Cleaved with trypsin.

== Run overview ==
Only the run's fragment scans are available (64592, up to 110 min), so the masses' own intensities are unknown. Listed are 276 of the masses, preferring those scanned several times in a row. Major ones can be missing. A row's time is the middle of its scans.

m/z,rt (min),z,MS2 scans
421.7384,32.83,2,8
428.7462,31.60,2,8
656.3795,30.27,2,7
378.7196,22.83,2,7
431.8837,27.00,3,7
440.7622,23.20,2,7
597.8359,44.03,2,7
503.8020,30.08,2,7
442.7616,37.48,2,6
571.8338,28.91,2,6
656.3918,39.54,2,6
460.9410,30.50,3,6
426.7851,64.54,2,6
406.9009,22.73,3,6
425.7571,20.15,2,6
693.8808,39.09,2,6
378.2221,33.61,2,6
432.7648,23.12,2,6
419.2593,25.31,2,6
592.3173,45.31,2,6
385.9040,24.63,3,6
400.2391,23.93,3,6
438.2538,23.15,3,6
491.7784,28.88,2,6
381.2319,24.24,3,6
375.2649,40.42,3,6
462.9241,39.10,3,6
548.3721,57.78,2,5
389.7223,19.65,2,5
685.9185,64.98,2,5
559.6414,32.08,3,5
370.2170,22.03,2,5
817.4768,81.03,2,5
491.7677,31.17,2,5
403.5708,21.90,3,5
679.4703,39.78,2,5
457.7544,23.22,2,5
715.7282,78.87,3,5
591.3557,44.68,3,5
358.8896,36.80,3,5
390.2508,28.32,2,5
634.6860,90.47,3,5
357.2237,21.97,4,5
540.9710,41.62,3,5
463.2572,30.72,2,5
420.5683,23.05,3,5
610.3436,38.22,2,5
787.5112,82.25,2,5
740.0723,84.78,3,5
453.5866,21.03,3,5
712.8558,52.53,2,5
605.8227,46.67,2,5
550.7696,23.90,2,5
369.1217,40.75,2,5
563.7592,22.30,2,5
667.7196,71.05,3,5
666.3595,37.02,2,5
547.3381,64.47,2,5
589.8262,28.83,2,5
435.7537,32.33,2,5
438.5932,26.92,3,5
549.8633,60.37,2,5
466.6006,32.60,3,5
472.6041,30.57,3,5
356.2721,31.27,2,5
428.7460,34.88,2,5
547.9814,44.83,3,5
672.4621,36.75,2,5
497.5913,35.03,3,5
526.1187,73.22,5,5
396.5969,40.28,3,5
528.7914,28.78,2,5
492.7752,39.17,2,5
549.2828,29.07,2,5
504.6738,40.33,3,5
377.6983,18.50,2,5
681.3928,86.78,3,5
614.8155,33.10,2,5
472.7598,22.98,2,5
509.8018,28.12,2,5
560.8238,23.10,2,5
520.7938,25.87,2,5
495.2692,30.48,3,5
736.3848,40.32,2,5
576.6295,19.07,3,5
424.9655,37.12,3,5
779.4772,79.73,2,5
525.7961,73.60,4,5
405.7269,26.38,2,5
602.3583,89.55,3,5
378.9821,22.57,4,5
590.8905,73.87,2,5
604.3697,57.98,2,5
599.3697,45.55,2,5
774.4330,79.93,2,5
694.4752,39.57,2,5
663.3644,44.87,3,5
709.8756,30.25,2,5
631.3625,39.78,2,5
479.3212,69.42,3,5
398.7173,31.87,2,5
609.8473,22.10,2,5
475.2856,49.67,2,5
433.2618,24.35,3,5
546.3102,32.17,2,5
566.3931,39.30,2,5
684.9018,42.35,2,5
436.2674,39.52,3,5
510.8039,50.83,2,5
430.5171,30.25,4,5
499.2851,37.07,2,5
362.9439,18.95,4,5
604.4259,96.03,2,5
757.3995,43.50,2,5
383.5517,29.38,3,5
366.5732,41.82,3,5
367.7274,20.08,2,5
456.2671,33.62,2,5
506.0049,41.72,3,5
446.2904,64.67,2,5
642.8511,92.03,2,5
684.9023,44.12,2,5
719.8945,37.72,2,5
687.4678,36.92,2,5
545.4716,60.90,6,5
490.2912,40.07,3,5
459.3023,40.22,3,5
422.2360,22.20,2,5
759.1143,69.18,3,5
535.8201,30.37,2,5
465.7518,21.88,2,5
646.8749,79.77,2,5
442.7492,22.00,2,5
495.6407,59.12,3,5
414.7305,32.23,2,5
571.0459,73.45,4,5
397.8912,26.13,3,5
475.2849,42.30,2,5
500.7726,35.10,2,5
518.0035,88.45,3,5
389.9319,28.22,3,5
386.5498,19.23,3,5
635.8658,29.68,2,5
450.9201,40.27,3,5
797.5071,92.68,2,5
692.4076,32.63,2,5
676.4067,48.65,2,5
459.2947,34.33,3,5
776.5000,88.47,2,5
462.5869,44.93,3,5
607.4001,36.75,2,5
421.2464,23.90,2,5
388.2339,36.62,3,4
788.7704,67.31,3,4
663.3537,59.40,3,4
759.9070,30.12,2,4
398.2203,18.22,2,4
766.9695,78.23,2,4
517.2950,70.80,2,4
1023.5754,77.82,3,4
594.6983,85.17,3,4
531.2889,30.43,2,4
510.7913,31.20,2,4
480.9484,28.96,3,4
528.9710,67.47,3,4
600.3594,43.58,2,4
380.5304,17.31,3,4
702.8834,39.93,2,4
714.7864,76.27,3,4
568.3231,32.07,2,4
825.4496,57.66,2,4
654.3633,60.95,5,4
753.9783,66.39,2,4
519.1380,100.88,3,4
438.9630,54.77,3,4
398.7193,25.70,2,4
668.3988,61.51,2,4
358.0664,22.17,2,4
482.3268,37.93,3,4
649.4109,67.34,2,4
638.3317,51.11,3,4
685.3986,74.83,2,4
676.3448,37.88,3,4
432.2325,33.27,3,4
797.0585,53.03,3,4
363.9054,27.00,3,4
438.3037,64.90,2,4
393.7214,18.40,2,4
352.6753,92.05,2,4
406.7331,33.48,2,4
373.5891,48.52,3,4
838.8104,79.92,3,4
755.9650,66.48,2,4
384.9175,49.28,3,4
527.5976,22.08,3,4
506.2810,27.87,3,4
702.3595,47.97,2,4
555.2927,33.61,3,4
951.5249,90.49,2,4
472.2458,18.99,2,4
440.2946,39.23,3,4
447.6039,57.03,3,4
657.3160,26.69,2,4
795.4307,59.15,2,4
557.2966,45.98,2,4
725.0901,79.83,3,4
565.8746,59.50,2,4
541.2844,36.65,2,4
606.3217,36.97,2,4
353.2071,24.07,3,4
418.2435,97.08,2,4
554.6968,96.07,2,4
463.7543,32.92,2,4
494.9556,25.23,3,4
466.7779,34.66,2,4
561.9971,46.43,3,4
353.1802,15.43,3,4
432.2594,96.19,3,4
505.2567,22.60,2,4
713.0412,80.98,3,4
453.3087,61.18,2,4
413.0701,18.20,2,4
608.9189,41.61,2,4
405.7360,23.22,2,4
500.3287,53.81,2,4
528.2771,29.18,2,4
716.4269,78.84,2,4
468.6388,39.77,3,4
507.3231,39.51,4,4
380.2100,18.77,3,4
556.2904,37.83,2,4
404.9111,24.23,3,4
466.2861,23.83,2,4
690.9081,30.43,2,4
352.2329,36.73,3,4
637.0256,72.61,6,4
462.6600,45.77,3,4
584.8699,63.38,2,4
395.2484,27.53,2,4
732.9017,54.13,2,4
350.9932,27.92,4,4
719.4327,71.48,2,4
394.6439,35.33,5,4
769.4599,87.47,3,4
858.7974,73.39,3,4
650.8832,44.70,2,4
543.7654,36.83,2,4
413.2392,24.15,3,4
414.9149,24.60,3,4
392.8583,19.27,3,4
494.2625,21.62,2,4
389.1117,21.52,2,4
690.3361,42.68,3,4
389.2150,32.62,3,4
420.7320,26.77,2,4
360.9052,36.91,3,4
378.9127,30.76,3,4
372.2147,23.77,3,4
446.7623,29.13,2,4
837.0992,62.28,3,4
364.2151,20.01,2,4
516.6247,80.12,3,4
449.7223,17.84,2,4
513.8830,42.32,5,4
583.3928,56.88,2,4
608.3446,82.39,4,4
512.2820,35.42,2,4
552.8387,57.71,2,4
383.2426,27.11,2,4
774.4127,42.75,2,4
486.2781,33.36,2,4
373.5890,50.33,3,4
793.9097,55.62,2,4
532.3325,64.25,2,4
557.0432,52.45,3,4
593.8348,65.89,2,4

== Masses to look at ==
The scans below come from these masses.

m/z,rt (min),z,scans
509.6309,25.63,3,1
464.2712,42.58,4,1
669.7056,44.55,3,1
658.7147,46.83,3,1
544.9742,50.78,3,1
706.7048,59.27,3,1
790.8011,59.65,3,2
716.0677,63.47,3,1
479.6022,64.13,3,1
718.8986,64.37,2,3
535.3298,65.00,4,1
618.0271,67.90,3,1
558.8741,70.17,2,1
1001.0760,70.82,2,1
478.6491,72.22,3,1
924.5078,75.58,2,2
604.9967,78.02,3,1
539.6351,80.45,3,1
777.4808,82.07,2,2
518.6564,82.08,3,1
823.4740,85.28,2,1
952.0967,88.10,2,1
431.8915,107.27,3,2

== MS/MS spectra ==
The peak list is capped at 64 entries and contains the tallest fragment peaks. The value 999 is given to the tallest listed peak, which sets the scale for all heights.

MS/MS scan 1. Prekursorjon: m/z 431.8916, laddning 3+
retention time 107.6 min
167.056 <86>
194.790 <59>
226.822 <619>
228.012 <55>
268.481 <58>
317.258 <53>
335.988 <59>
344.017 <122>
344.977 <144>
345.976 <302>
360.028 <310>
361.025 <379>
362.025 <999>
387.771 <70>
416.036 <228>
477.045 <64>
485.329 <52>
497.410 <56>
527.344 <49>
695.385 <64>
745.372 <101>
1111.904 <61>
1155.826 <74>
Peak annotations: none made
Peptide call: unassigned

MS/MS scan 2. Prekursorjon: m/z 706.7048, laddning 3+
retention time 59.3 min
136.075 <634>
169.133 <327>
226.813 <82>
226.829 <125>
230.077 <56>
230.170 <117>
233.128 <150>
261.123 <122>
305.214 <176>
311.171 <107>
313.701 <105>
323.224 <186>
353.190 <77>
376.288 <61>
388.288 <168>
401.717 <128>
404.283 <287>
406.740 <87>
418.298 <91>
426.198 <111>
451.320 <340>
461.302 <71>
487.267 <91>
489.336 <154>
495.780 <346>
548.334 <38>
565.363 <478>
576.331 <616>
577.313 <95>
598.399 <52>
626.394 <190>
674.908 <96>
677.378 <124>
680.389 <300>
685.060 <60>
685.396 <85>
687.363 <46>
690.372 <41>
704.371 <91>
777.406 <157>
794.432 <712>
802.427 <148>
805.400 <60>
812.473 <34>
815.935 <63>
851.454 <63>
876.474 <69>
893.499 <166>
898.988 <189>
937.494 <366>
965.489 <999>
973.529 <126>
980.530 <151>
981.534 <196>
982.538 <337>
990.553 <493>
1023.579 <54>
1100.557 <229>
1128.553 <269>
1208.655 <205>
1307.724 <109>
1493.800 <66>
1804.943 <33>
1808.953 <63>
Peak annotations: 451.32 y1; 565.36 y2; 680.39 y3; 794.43 y4; 893.50 y5; 990.55 y6; 495.78 y6++; 577.31 y7++; 404.28 b1; 461.30 b2; 576.33 b3; 802.43 b5; 965.49 b6; 1128.55 b7; 777.41 y4-NH3; 876.47 y5-NH3; 973.53 y6-NH3; 487.27 y6-NH3++; 687.36 b4-H2O; 376.29 a1; 548.33 a3; 937.49 a6; 1100.56 a7; 230.08 int ND; 233.13 int PY-CO; 261.12 int PY; 311.17 int PVN; 426.20 int PVND; 136.08 imm Y; 305.21 tag ion
Peptide call: [TMTpro]-VGDEPYYPVNDNK[TMTpro]
Confidence: 99%

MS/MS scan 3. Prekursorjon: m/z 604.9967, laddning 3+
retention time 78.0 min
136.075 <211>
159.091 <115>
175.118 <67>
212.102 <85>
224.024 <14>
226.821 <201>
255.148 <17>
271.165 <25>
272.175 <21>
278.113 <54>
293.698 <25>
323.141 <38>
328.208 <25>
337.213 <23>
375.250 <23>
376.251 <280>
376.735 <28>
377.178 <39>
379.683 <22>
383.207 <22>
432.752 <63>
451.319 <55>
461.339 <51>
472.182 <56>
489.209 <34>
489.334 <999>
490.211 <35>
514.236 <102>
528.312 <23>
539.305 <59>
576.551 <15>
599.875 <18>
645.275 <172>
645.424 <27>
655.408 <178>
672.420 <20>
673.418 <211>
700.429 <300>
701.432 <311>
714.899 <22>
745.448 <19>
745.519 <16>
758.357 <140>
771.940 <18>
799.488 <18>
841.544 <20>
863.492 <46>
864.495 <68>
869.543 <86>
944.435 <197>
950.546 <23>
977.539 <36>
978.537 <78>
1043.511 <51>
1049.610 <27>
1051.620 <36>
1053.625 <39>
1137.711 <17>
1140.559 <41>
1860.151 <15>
Peak annotations: 175.12 y1; 377.18 y3; 514.24 y4; 645.28 y5; 323.14 y5++; 758.36 y6; 379.68 y6++; 944.44 y7; 1043.51 y8; 1140.56 y9; 376.25 b1; 489.33 b2; 673.42 b4; 869.54 b6; 655.41 b4-H2O; 461.34 a2; 645.42 a4; 841.54 a6; 383.21 int PVW; 159.09 imm W
Peptide call: [TMTpro]-AIPSPVWLMHSDR
Confidence: 99%

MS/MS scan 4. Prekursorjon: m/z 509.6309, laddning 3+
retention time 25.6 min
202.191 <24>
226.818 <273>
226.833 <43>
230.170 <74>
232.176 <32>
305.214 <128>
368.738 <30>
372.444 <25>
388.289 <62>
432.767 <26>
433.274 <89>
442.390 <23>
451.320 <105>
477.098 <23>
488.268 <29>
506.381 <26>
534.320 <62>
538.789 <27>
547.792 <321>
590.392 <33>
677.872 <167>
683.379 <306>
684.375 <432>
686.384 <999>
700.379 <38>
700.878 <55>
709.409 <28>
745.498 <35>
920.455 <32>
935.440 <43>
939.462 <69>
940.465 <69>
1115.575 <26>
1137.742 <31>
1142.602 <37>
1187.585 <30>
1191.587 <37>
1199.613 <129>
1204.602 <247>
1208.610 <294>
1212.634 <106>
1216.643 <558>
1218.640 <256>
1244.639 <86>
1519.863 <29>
Peak annotations: 451.32 y1; 368.74 y3++; 432.77 y4++; 433.27 b1; 534.32 b2; 920.46 b5; 538.79 b6++; 590.39 y2-NH3; 305.21 tag ion
Peptide call: [TMTpro]-QTEQERK[TMTpro]
Confidence: 90%

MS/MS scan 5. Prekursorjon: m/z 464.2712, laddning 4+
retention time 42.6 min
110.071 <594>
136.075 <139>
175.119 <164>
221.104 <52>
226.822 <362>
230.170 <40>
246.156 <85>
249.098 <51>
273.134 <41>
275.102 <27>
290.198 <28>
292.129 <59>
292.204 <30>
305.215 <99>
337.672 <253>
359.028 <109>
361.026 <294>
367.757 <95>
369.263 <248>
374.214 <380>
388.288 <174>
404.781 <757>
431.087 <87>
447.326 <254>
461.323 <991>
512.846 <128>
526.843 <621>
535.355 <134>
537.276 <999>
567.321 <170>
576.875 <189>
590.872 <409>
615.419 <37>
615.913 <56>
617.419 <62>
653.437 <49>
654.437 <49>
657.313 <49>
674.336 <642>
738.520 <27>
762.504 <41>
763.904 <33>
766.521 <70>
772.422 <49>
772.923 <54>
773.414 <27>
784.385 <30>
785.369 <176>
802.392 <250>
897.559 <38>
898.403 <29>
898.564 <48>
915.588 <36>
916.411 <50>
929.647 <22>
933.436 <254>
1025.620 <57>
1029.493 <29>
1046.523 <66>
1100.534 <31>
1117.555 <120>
Peak annotations: 175.12 y1; 246.16 y2; 374.21 y3; 537.28 y4; 674.34 y5; 337.67 y5++; 802.39 y6; 933.44 y7; 1046.52 y8; 1117.56 y9; 369.26 b1++; 404.78 b2++; 461.32 b3++; 526.84 b4++; 590.87 b5++; 657.31 y5-NH3; 785.37 y6-NH3; 916.41 y7-NH3; 1029.49 y8-NH3; 1100.53 y9-NH3; 292.13 int YQ; 110.07 imm H; 136.08 imm Y; 305.22 tag ion
Peptide call: [TMTpro]-K[TMTpro]AIMQHYQAR
Confidence: 99%

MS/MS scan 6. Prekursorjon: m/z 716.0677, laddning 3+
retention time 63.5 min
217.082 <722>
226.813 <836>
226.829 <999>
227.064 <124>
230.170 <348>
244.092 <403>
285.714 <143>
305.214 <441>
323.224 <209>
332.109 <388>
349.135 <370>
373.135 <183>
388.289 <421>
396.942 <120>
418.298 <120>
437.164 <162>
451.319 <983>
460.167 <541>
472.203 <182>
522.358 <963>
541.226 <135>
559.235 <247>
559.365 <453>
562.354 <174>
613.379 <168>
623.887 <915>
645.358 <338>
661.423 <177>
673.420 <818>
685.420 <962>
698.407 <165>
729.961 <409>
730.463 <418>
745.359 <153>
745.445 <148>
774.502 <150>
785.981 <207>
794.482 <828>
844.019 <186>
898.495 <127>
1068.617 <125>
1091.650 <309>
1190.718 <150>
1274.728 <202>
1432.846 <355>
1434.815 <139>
Peak annotations: 451.32 y1; 522.36 y2; 685.42 y3; 559.37 y4++; 623.89 y5++; 673.42 y6++; 729.96 y7++; 794.48 y8++; 844.02 y9++; 217.08 b2; 332.11 b3; 460.17 b4; 559.24 b5; 541.23 b5-H2O; 244.09 int DQ; 373.14 int EDQ; 472.20 int EDQV; 562.35 int EK[TMTpro]; 661.42 int VEK[TMTpro]; 774.50 int LVEK[TMTpro]; 305.21 tag ion; 730.46 y7++ M+1
Peptide call: SEDQVELVEK[TMTpro]YAK[TMTpro]
Confidence: 99%

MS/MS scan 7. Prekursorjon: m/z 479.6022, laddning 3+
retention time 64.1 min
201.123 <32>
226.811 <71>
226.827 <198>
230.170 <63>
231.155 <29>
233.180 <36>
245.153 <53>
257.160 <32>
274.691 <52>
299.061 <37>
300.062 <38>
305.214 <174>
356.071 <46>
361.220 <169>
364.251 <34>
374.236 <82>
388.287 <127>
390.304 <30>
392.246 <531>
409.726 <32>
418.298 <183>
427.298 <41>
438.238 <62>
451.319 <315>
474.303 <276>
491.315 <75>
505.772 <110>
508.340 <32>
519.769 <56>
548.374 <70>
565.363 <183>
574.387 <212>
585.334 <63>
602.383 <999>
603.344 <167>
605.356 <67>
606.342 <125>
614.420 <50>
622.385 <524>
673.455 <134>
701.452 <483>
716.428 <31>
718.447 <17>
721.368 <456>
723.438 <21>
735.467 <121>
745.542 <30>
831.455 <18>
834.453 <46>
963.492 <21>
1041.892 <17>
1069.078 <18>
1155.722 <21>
Peak annotations: 361.22 y3; 474.30 y4; 603.34 y5; 716.43 y6; 831.46 y7; 392.25 b1; 491.32 b2; 606.34 b3; 721.37 b4; 834.45 b5; 963.49 b6; 257.16 y2-NH3; 585.33 y5-H2O; 364.25 a1; 305.21 tag ion
Peptide call: [TMTpro]-SVDDLELSVR
Confidence: 99%
Probable co-eluting peptide: [TMTpro]-SPLVLGNK[TMTpro], 3+, precursor 479.31. Ions: 451.32 y1; 565.36 y2; 602.38 b3; 622.39 y3; 701.45 b4; 735.47 y4

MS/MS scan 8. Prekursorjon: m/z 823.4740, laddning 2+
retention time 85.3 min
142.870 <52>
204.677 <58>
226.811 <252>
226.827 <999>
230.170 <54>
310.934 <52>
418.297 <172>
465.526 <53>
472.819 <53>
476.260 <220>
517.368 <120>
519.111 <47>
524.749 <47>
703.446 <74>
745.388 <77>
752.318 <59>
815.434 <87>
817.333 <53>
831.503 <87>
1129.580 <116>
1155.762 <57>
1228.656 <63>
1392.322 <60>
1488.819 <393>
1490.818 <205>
Peak annotations: 476.26 y4; 815.43 y7; 1129.58 y9; 1228.66 y10; 418.30 b1; 517.37 b2; 703.45 b3; 831.50 b4
Peptide call: [TMTpro]-LVWQPLEPGFR
Confidence: 85%

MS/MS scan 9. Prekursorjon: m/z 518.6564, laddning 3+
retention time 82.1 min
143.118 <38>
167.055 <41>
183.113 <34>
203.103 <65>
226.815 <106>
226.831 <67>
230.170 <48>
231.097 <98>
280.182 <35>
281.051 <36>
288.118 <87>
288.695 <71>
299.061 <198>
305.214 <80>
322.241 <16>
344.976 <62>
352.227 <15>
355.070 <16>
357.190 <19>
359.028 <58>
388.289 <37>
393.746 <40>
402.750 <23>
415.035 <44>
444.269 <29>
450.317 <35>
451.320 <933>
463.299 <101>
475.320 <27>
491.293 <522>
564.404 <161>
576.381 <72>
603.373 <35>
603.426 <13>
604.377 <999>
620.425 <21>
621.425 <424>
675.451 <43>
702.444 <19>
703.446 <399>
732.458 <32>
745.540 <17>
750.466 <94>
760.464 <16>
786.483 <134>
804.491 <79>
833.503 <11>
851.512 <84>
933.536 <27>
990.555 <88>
Peak annotations: 451.32 y1; 564.40 y2; 621.43 y3; 750.47 y4; 851.51 y5; 491.29 b1; 604.38 b2; 703.45 b3; 804.49 b4; 933.54 b5; 990.56 b6; 732.46 y4-H2O; 833.50 y5-H2O; 786.48 b4-H2O; 463.30 a1; 576.38 a2; 675.45 a3; 203.10 int TE-CO; 231.10 int TE; 288.12 int TEG; 305.21 tag ion
Peptide call: [TMTpro]-WLVTEGLK[TMTpro]
Confidence: 99%

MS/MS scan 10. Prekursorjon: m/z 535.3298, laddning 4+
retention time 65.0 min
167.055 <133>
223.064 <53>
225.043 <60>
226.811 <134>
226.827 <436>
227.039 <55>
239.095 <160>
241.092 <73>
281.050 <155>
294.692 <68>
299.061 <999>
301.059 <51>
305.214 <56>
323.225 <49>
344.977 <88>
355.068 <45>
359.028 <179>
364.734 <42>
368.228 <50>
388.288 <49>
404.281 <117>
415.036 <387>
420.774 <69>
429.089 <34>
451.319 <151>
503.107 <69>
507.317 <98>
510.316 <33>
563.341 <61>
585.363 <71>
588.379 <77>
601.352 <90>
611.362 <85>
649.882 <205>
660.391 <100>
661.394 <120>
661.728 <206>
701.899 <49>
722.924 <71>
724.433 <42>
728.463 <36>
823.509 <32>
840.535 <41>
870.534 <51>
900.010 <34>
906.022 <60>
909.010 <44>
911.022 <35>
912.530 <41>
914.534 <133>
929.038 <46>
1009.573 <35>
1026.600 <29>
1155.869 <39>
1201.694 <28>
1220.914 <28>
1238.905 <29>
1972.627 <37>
Peak annotations: 840.54 y7; 420.77 y7++; 1026.60 y9; 563.34 y10++; 507.32 b3++; 585.36 b5++; 649.88 b6++; 510.32 y4-NH3; 611.36 y5-NH3; 823.51 y7-NH3; 1009.57 y9-NH3; 305.21 tag ion
Peptide call: [TMTpro]-K[TMTpro]FEVGEVITVRPR
Confidence: 90%

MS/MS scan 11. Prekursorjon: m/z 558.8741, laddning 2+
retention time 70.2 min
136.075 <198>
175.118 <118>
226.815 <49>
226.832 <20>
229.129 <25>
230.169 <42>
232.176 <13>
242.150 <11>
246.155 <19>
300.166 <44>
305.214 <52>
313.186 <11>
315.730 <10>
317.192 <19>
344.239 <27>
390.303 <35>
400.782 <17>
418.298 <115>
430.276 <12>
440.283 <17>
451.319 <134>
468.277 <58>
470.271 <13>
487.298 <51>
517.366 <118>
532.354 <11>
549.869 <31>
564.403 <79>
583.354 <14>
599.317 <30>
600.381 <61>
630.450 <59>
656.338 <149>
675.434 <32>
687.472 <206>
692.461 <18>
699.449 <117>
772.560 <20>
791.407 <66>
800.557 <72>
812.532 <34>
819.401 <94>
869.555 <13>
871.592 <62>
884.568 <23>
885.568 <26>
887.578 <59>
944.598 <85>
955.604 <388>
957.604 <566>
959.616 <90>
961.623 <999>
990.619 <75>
Peak annotations: 175.12 y1; 246.16 y2; 317.19 y3; 430.28 y4; 487.30 y5; 600.38 y6; 699.45 y7; 418.30 b1; 517.37 b2; 630.45 b3; 687.47 b4; 800.56 b5; 871.59 b6; 229.13 y2-NH3; 300.17 y3-NH3; 470.27 y5-NH3; 583.35 y6-NH3; 390.30 a1; 772.56 a5; 549.87 parent-H2O++; 242.15 int GIA; 313.19 int GIAA; 305.21 tag ion
Peptide call: [TMTpro]-LVIGIAAR
Confidence: 99%

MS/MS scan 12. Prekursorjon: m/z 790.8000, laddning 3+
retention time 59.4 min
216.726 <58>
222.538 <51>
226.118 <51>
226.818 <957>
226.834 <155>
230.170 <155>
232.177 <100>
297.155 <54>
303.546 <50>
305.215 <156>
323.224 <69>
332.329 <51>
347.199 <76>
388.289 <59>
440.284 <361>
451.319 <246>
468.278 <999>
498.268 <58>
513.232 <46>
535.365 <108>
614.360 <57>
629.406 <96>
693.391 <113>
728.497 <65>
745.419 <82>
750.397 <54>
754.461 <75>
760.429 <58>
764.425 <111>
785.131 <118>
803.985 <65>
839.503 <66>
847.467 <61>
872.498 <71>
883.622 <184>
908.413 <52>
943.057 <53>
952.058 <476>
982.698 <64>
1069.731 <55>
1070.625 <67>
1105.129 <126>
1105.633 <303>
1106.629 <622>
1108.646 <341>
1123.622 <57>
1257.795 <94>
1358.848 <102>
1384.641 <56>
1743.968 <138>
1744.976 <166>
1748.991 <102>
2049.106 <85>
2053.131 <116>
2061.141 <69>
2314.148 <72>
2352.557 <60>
Peak annotations: 451.32 y1; 883.62 y2; 982.70 y3; 1069.73 y4; 535.37 y4++; 1257.80 y6; 629.41 y6++; 1358.85 y7; 803.99 y9++; 839.50 y10++; 952.06 y12++; 468.28 b1; 693.39 b3; 764.43 b4; 943.06 y12-H2O++; 847.47 b5-H2O; 440.28 a1; 785.13 parent-NH3+++; 226.12 int PQ; 297.16 int PQA; 305.22 tag ion
Peptide call: [TMTpro]-YPQATFTSTSVK[TMTpro]K[TMTpro]
Confidence: 99%

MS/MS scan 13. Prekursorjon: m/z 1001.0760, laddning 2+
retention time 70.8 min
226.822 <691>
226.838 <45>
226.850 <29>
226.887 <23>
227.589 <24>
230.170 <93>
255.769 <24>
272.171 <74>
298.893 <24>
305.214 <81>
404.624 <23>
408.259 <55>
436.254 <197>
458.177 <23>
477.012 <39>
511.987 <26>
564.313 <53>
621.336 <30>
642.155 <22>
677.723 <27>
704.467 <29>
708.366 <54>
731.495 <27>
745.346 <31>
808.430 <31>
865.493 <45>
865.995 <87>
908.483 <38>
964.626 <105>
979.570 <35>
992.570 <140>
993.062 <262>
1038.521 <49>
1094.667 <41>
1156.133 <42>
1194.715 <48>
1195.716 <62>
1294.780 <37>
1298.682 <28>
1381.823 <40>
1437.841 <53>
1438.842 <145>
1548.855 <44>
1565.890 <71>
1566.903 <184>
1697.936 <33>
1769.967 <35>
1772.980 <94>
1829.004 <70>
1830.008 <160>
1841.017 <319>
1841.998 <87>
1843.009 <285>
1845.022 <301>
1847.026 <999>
Peak annotations: 272.17 y2; 704.47 y3; 964.63 y5; 1194.72 y7; 1437.84 y10; 1565.89 y11; 436.25 b1; 564.31 b2; 621.34 b3; 708.37 b4; 908.48 b6; 865.49 b10++; 1548.86 y11-NH3; 408.26 a1; 992.57 parent-NH3++; 305.21 tag ion; 866.00 b10++ M+1; 1195.72 y7 M+1
Peptide call: [TMTpro]-MQGSVTEFLK[TMTpro]PR
Confidence: 99%

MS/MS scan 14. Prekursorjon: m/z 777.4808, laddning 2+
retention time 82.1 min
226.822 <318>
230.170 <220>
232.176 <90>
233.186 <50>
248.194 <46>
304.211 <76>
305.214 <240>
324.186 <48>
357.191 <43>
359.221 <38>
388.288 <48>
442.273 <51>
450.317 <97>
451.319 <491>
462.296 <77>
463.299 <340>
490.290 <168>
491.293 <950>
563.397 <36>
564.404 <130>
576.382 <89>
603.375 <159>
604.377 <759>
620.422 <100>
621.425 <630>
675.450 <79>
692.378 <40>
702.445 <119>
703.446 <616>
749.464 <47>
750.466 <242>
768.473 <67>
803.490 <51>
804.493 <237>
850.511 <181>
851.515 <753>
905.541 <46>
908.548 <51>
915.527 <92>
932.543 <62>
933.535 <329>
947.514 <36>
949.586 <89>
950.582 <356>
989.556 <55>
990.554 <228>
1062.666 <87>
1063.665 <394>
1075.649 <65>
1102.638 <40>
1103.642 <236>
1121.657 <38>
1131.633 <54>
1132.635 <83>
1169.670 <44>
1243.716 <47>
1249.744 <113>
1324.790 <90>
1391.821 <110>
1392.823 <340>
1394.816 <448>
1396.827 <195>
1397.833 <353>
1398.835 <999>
The same neutral mass as scan 9, in a different charge state and at about the same time. The peaks in common include scan 9's b4, b5, b6, y1, y2, y3, y4 and y5.
Peak annotations: 451.32 y1; 564.40 y2; 621.43 y3; 750.47 y4; 851.52 y5; 950.58 y6; 1063.67 y7; 491.29 b1; 604.38 b2; 703.45 b3; 804.49 b4; 933.54 b5; 990.55 b6; 1103.64 b7; 915.53 b5-H2O; 463.30 a1; 576.38 a2; 675.45 a3; 905.54 a5; 1075.65 a7; 768.47 parent-H2O++; 305.21 tag ion
Peptide call: [TMTpro]-WLVTEGLK[TMTpro]
Confidence: 99%

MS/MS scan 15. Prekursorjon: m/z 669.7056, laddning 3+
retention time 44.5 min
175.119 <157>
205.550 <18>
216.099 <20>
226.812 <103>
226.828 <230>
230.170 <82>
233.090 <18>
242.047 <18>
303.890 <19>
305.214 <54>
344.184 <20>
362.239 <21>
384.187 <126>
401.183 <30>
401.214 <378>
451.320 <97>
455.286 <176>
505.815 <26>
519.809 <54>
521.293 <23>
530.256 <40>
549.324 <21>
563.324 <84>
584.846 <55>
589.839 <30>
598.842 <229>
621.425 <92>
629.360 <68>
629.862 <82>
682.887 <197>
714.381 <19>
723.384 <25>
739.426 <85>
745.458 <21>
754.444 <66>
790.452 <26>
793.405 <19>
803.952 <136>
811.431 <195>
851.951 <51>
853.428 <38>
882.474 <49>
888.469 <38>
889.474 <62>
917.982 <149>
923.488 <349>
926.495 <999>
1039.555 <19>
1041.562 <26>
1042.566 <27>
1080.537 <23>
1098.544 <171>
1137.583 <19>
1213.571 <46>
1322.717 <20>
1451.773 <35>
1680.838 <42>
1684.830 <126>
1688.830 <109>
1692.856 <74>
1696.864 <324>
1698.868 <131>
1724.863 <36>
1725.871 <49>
Peak annotations: 175.12 y1; 401.21 y3; 530.26 y4; 714.38 y6; 811.43 y7; 882.47 y8; 1098.54 y10; 1213.57 y11; 362.24 b1; 455.29 b3++; 519.81 b4++; 563.32 b5++; 598.84 b6++; 682.89 b8++; 739.43 b9++; 803.95 b10++; 384.19 y3-NH3; 1080.54 y10-H2O; 589.84 b6-H2O++; 305.21 tag ion
Peptide call: [TMTpro]-GK[TMTpro]DESAPALEPER
Confidence: 99%

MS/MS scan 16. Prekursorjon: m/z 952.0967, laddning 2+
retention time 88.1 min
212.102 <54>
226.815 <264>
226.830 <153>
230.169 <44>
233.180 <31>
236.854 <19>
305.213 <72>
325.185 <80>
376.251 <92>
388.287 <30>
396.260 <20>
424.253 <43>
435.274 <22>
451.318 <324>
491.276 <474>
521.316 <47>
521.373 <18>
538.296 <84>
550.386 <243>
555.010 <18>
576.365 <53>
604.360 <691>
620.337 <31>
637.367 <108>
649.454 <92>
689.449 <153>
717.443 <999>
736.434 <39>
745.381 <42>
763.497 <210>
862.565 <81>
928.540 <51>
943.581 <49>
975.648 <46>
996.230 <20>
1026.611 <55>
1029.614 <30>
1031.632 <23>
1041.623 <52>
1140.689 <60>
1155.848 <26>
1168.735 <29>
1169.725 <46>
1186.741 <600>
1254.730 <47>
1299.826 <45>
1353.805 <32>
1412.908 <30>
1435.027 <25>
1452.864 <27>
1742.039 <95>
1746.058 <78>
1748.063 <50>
Peak annotations: 451.32 y1; 550.39 y2; 649.45 y3; 763.50 y4; 862.57 y5; 975.65 y6; 1186.74 y8; 1299.83 y9; 1412.91 y10; 376.25 b1; 491.28 b2; 604.36 b3; 717.44 b4; 928.54 b6; 1041.62 b7; 1140.69 b8; 1254.73 b9; 1353.81 b10; 1452.86 b11; 1169.73 y8-NH3; 576.37 a3; 689.45 a4; 943.58 parent-NH3++; 212.10 int PN; 325.19 int IPN; 424.25 int PNLV; 538.30 int PNLVN; 637.37 int PNLVNV; 305.21 tag ion
Peptide call: [TMTpro]-ADLIPNLVNVVK[TMTpro]
Confidence: 99%

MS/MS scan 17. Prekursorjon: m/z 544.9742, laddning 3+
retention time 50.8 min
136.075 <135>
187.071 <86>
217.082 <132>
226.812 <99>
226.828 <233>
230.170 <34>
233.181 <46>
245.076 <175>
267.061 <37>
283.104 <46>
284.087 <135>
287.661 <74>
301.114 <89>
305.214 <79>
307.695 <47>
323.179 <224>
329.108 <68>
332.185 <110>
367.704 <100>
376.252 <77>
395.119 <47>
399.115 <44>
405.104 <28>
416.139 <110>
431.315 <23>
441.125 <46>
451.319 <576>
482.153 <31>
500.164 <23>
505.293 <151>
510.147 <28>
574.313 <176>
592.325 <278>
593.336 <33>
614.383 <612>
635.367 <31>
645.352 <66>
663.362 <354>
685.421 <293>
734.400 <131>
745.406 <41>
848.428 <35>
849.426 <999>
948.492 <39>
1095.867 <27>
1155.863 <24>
Peak annotations: 451.32 y1; 614.38 y2; 307.70 y2++; 685.42 y3; 376.25 b1; 505.29 b2; 592.33 b3; 663.36 b4; 734.40 b5; 849.43 b6; 948.49 b7; 574.31 b3-H2O; 645.35 b4-H2O; 635.37 a4; 187.07 int AD; 217.08 int ES; 136.08 imm Y; 305.21 tag ion
Peptide call: [TMTpro]-AESAADVAYK[TMTpro]
Confidence: 99%

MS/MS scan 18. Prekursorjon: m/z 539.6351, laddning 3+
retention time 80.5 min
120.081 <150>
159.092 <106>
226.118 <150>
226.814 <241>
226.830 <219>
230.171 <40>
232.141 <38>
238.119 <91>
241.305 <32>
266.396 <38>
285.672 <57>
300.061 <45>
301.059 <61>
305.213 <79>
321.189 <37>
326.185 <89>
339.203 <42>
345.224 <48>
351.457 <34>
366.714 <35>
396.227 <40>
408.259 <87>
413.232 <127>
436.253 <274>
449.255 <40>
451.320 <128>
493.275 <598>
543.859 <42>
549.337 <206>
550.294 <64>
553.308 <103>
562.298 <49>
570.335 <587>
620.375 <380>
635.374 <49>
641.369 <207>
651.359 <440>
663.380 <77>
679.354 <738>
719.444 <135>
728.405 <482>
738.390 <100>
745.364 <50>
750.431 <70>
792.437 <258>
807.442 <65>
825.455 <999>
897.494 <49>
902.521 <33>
Peak annotations: 232.14 y2; 345.22 y3; 570.34 y5; 285.67 y5++; 641.37 y6; 321.19 y6++; 728.41 y7; 825.46 y8; 413.23 y8++; 436.25 b1; 493.28 b2; 679.35 b3; 792.44 b4; 553.31 y5-NH3; 807.44 y8-H2O; 408.26 a1; 651.36 a3; 226.12 int PQ; 339.20 int PQL; 159.09 imm W; 305.21 tag ion
Peptide call: [TMTpro]-MGWLPSAPQLGR
Confidence: 99%

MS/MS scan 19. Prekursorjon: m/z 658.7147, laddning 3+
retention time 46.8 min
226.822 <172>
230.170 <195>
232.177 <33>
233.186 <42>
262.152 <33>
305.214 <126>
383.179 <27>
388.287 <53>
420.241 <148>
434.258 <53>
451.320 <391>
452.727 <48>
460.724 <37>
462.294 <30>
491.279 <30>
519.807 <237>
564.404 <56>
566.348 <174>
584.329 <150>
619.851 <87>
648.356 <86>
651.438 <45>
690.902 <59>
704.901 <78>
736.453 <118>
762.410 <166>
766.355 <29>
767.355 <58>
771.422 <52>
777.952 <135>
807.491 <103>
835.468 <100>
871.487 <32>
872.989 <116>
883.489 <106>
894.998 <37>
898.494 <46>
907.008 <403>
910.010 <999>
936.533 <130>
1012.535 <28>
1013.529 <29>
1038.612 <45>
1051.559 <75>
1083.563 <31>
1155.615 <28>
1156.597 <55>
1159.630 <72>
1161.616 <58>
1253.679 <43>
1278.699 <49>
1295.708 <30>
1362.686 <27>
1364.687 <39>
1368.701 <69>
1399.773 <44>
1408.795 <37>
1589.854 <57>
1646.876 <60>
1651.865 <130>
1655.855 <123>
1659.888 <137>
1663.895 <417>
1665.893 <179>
Peak annotations: 451.32 y1; 566.35 y2; 736.45 y4; 807.49 y5; 936.53 y6; 1051.56 y7; 777.95 y9++; 420.24 b1; 491.28 b2; 462.29 b3++; 1038.61 b4; 519.81 b4++; 584.33 b5++; 619.85 b6++; 1295.71 b7; 648.36 b7++; 1408.80 b8; 704.90 b8++; 762.41 b9++; 305.21 tag ion
Peptide call: [TMTpro]-DAK[TMTpro]DQ[Deamidated]AGIDK[TMTpro]
Confidence: 99%

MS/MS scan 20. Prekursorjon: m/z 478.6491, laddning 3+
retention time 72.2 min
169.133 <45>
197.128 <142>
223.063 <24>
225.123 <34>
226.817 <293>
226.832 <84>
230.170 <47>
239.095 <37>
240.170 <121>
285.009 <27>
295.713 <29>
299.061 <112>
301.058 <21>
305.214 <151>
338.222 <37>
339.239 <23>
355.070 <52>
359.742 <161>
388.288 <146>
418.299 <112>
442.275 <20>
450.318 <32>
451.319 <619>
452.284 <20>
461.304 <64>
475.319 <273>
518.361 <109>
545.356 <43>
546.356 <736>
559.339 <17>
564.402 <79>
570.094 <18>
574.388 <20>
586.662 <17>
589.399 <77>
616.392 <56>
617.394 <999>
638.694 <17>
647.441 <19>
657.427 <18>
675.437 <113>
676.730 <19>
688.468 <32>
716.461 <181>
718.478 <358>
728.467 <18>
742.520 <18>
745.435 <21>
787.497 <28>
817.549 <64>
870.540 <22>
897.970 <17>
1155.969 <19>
Peak annotations: 451.32 y1; 564.40 y2; 647.44 y3; 718.48 y4; 359.74 y4++; 817.55 y5; 418.30 b1; 475.32 b2; 546.36 b3; 617.39 b4; 716.46 b5; 787.50 b6; 870.54 b7; 518.36 a3; 589.40 a4; 688.47 a5; 169.13 int T[Dehydrated]L-CO; 197.13 int T[Dehydrated]L; 305.21 tag ion
Peptide call: [TMTpro]-LGAAVAT[Dehydrated]LK[TMTpro]
Confidence: 90%

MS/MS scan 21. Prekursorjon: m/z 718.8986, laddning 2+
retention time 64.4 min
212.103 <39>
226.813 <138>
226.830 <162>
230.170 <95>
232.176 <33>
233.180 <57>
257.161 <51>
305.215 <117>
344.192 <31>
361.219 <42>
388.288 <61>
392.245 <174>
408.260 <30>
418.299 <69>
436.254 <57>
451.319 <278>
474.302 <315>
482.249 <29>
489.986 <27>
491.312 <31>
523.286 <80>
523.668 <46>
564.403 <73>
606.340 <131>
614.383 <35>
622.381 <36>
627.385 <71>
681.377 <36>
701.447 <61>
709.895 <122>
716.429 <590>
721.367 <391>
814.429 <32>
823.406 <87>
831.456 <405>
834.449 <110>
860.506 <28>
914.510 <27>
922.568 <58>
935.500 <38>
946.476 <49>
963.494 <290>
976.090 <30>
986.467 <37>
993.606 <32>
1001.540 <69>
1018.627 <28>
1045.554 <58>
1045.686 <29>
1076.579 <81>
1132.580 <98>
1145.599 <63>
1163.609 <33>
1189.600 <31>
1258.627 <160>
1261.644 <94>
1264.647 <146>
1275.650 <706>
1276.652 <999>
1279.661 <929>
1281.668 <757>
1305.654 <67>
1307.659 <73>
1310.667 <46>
The same neutral mass as scan 7, in a different charge state and at about the same time. Shared peaks include that scan's b3, b4, b5, b6, y3, y4, y6 and y7.
Peak annotations: 361.22 y3; 474.30 y4; 716.43 y6; 831.46 y7; 946.48 y8; 1045.55 y9; 392.25 b1; 491.31 b2; 606.34 b3; 721.37 b4; 834.45 b5; 963.49 b6; 1076.58 b7; 1163.61 b8; 257.16 y2-NH3; 344.19 y3-NH3; 814.43 y7-NH3; 1145.60 b8-H2O; 935.50 a6; 709.90 parent-H2O++; 305.22 tag ion
Peptide call: [TMTpro]-SVDDLELSVR
Confidence: 99%

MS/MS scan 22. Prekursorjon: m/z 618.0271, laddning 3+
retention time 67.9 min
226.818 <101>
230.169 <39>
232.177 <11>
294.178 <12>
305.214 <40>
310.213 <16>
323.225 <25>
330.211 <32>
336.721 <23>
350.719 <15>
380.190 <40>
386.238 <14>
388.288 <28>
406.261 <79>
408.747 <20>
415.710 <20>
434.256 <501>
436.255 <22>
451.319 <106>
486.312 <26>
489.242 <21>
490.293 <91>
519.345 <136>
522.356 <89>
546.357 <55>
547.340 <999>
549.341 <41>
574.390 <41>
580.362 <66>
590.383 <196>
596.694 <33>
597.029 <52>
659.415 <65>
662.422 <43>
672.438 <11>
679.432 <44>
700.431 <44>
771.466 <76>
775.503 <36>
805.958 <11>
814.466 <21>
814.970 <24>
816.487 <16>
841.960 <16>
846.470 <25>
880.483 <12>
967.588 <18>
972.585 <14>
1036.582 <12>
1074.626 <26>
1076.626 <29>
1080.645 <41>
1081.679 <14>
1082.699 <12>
Peak annotations: 451.32 y1; 580.36 y2; 679.43 y3; 816.49 y4; 408.75 y4++; 436.26 b1; 549.34 b2; 662.42 b3; 775.50 b4; 1036.58 b7; 972.59 b7-CH4SO; 596.69 parent-CH4SO+++; 305.21 tag ion; 597.03 parent-CH4SO+++ M+1
Peptide call: [TMTpro]-MILLM[Oxidation]GGHVEK[TMTpro]
Confidence: 90%
Probable co-eluting peptide: [TMTpro]-ANPIAPVIIHAK[TMTpro], 3+, precursor 618.06. Ions: 490.29 b2; 522.36 y2; 659.42 y3; 700.43 b4; 771.47 b5; 967.59 b7

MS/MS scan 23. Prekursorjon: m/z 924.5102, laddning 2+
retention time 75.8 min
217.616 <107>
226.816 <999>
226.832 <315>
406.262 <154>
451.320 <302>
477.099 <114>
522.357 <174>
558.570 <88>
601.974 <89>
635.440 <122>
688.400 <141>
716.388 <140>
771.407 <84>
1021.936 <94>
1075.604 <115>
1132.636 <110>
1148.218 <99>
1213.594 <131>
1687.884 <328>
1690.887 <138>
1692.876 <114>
Peak annotations: 451.32 y1; 522.36 y2; 635.44 y3; 1075.60 y6; 1132.64 y7; 406.26 b1; 716.39 b3; 1213.59 b7; 688.40 a3
Peptide call: [TMTpro]-TFYGYNYLAK[TMTpro]
Confidence: 99%

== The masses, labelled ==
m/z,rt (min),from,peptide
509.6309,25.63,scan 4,[TMTpro]-QTEQERK[TMTpro]
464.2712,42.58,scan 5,[TMTpro]-K[TMTpro]AIMQHYQAR
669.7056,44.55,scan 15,[TMTpro]-GK[TMTpro]DESAPALEPER
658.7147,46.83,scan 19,[TMTpro]-DAK[TMTpro]DQ[Deamidated]AGIDK[TMTpro]
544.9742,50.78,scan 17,[TMTpro]-AESAADVAYK[TMTpro]
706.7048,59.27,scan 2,[TMTpro]-VGDEPYYPVNDNK[TMTpro]
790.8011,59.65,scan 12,[TMTpro]-YPQATFTSTSVK[TMTpro]K[TMTpro]
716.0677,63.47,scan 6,SEDQVELVEK[TMTpro]YAK[TMTpro]
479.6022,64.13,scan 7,[TMTpro]-SVDDLELSVR
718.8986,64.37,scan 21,[TMTpro]-SVDDLELSVR
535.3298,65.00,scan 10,[TMTpro]-K[TMTpro]FEVGEVITVRPR
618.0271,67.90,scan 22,[TMTpro]-MILLM[Oxidation]GGHVEK[TMTpro]
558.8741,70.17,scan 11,[TMTpro]-LVIGIAAR
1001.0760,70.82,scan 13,[TMTpro]-MQGSVTEFLK[TMTpro]PR
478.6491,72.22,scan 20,[TMTpro]-LGAAVAT[Dehydrated]LK[TMTpro]
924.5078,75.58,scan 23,[TMTpro]-TFYGYNYLAK[TMTpro]
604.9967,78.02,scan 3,[TMTpro]-AIPSPVWLMHSDR
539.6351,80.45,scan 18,[TMTpro]-MGWLPSAPQLGR
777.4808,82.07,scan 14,[TMTpro]-WLVTEGLK[TMTpro]
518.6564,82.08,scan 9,[TMTpro]-WLVTEGLK[TMTpro]
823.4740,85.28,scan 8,[TMTpro]-LVWQPLEPGFR
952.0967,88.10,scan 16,[TMTpro]-ADLIPNLVNVVK[TMTpro]
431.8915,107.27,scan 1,unknown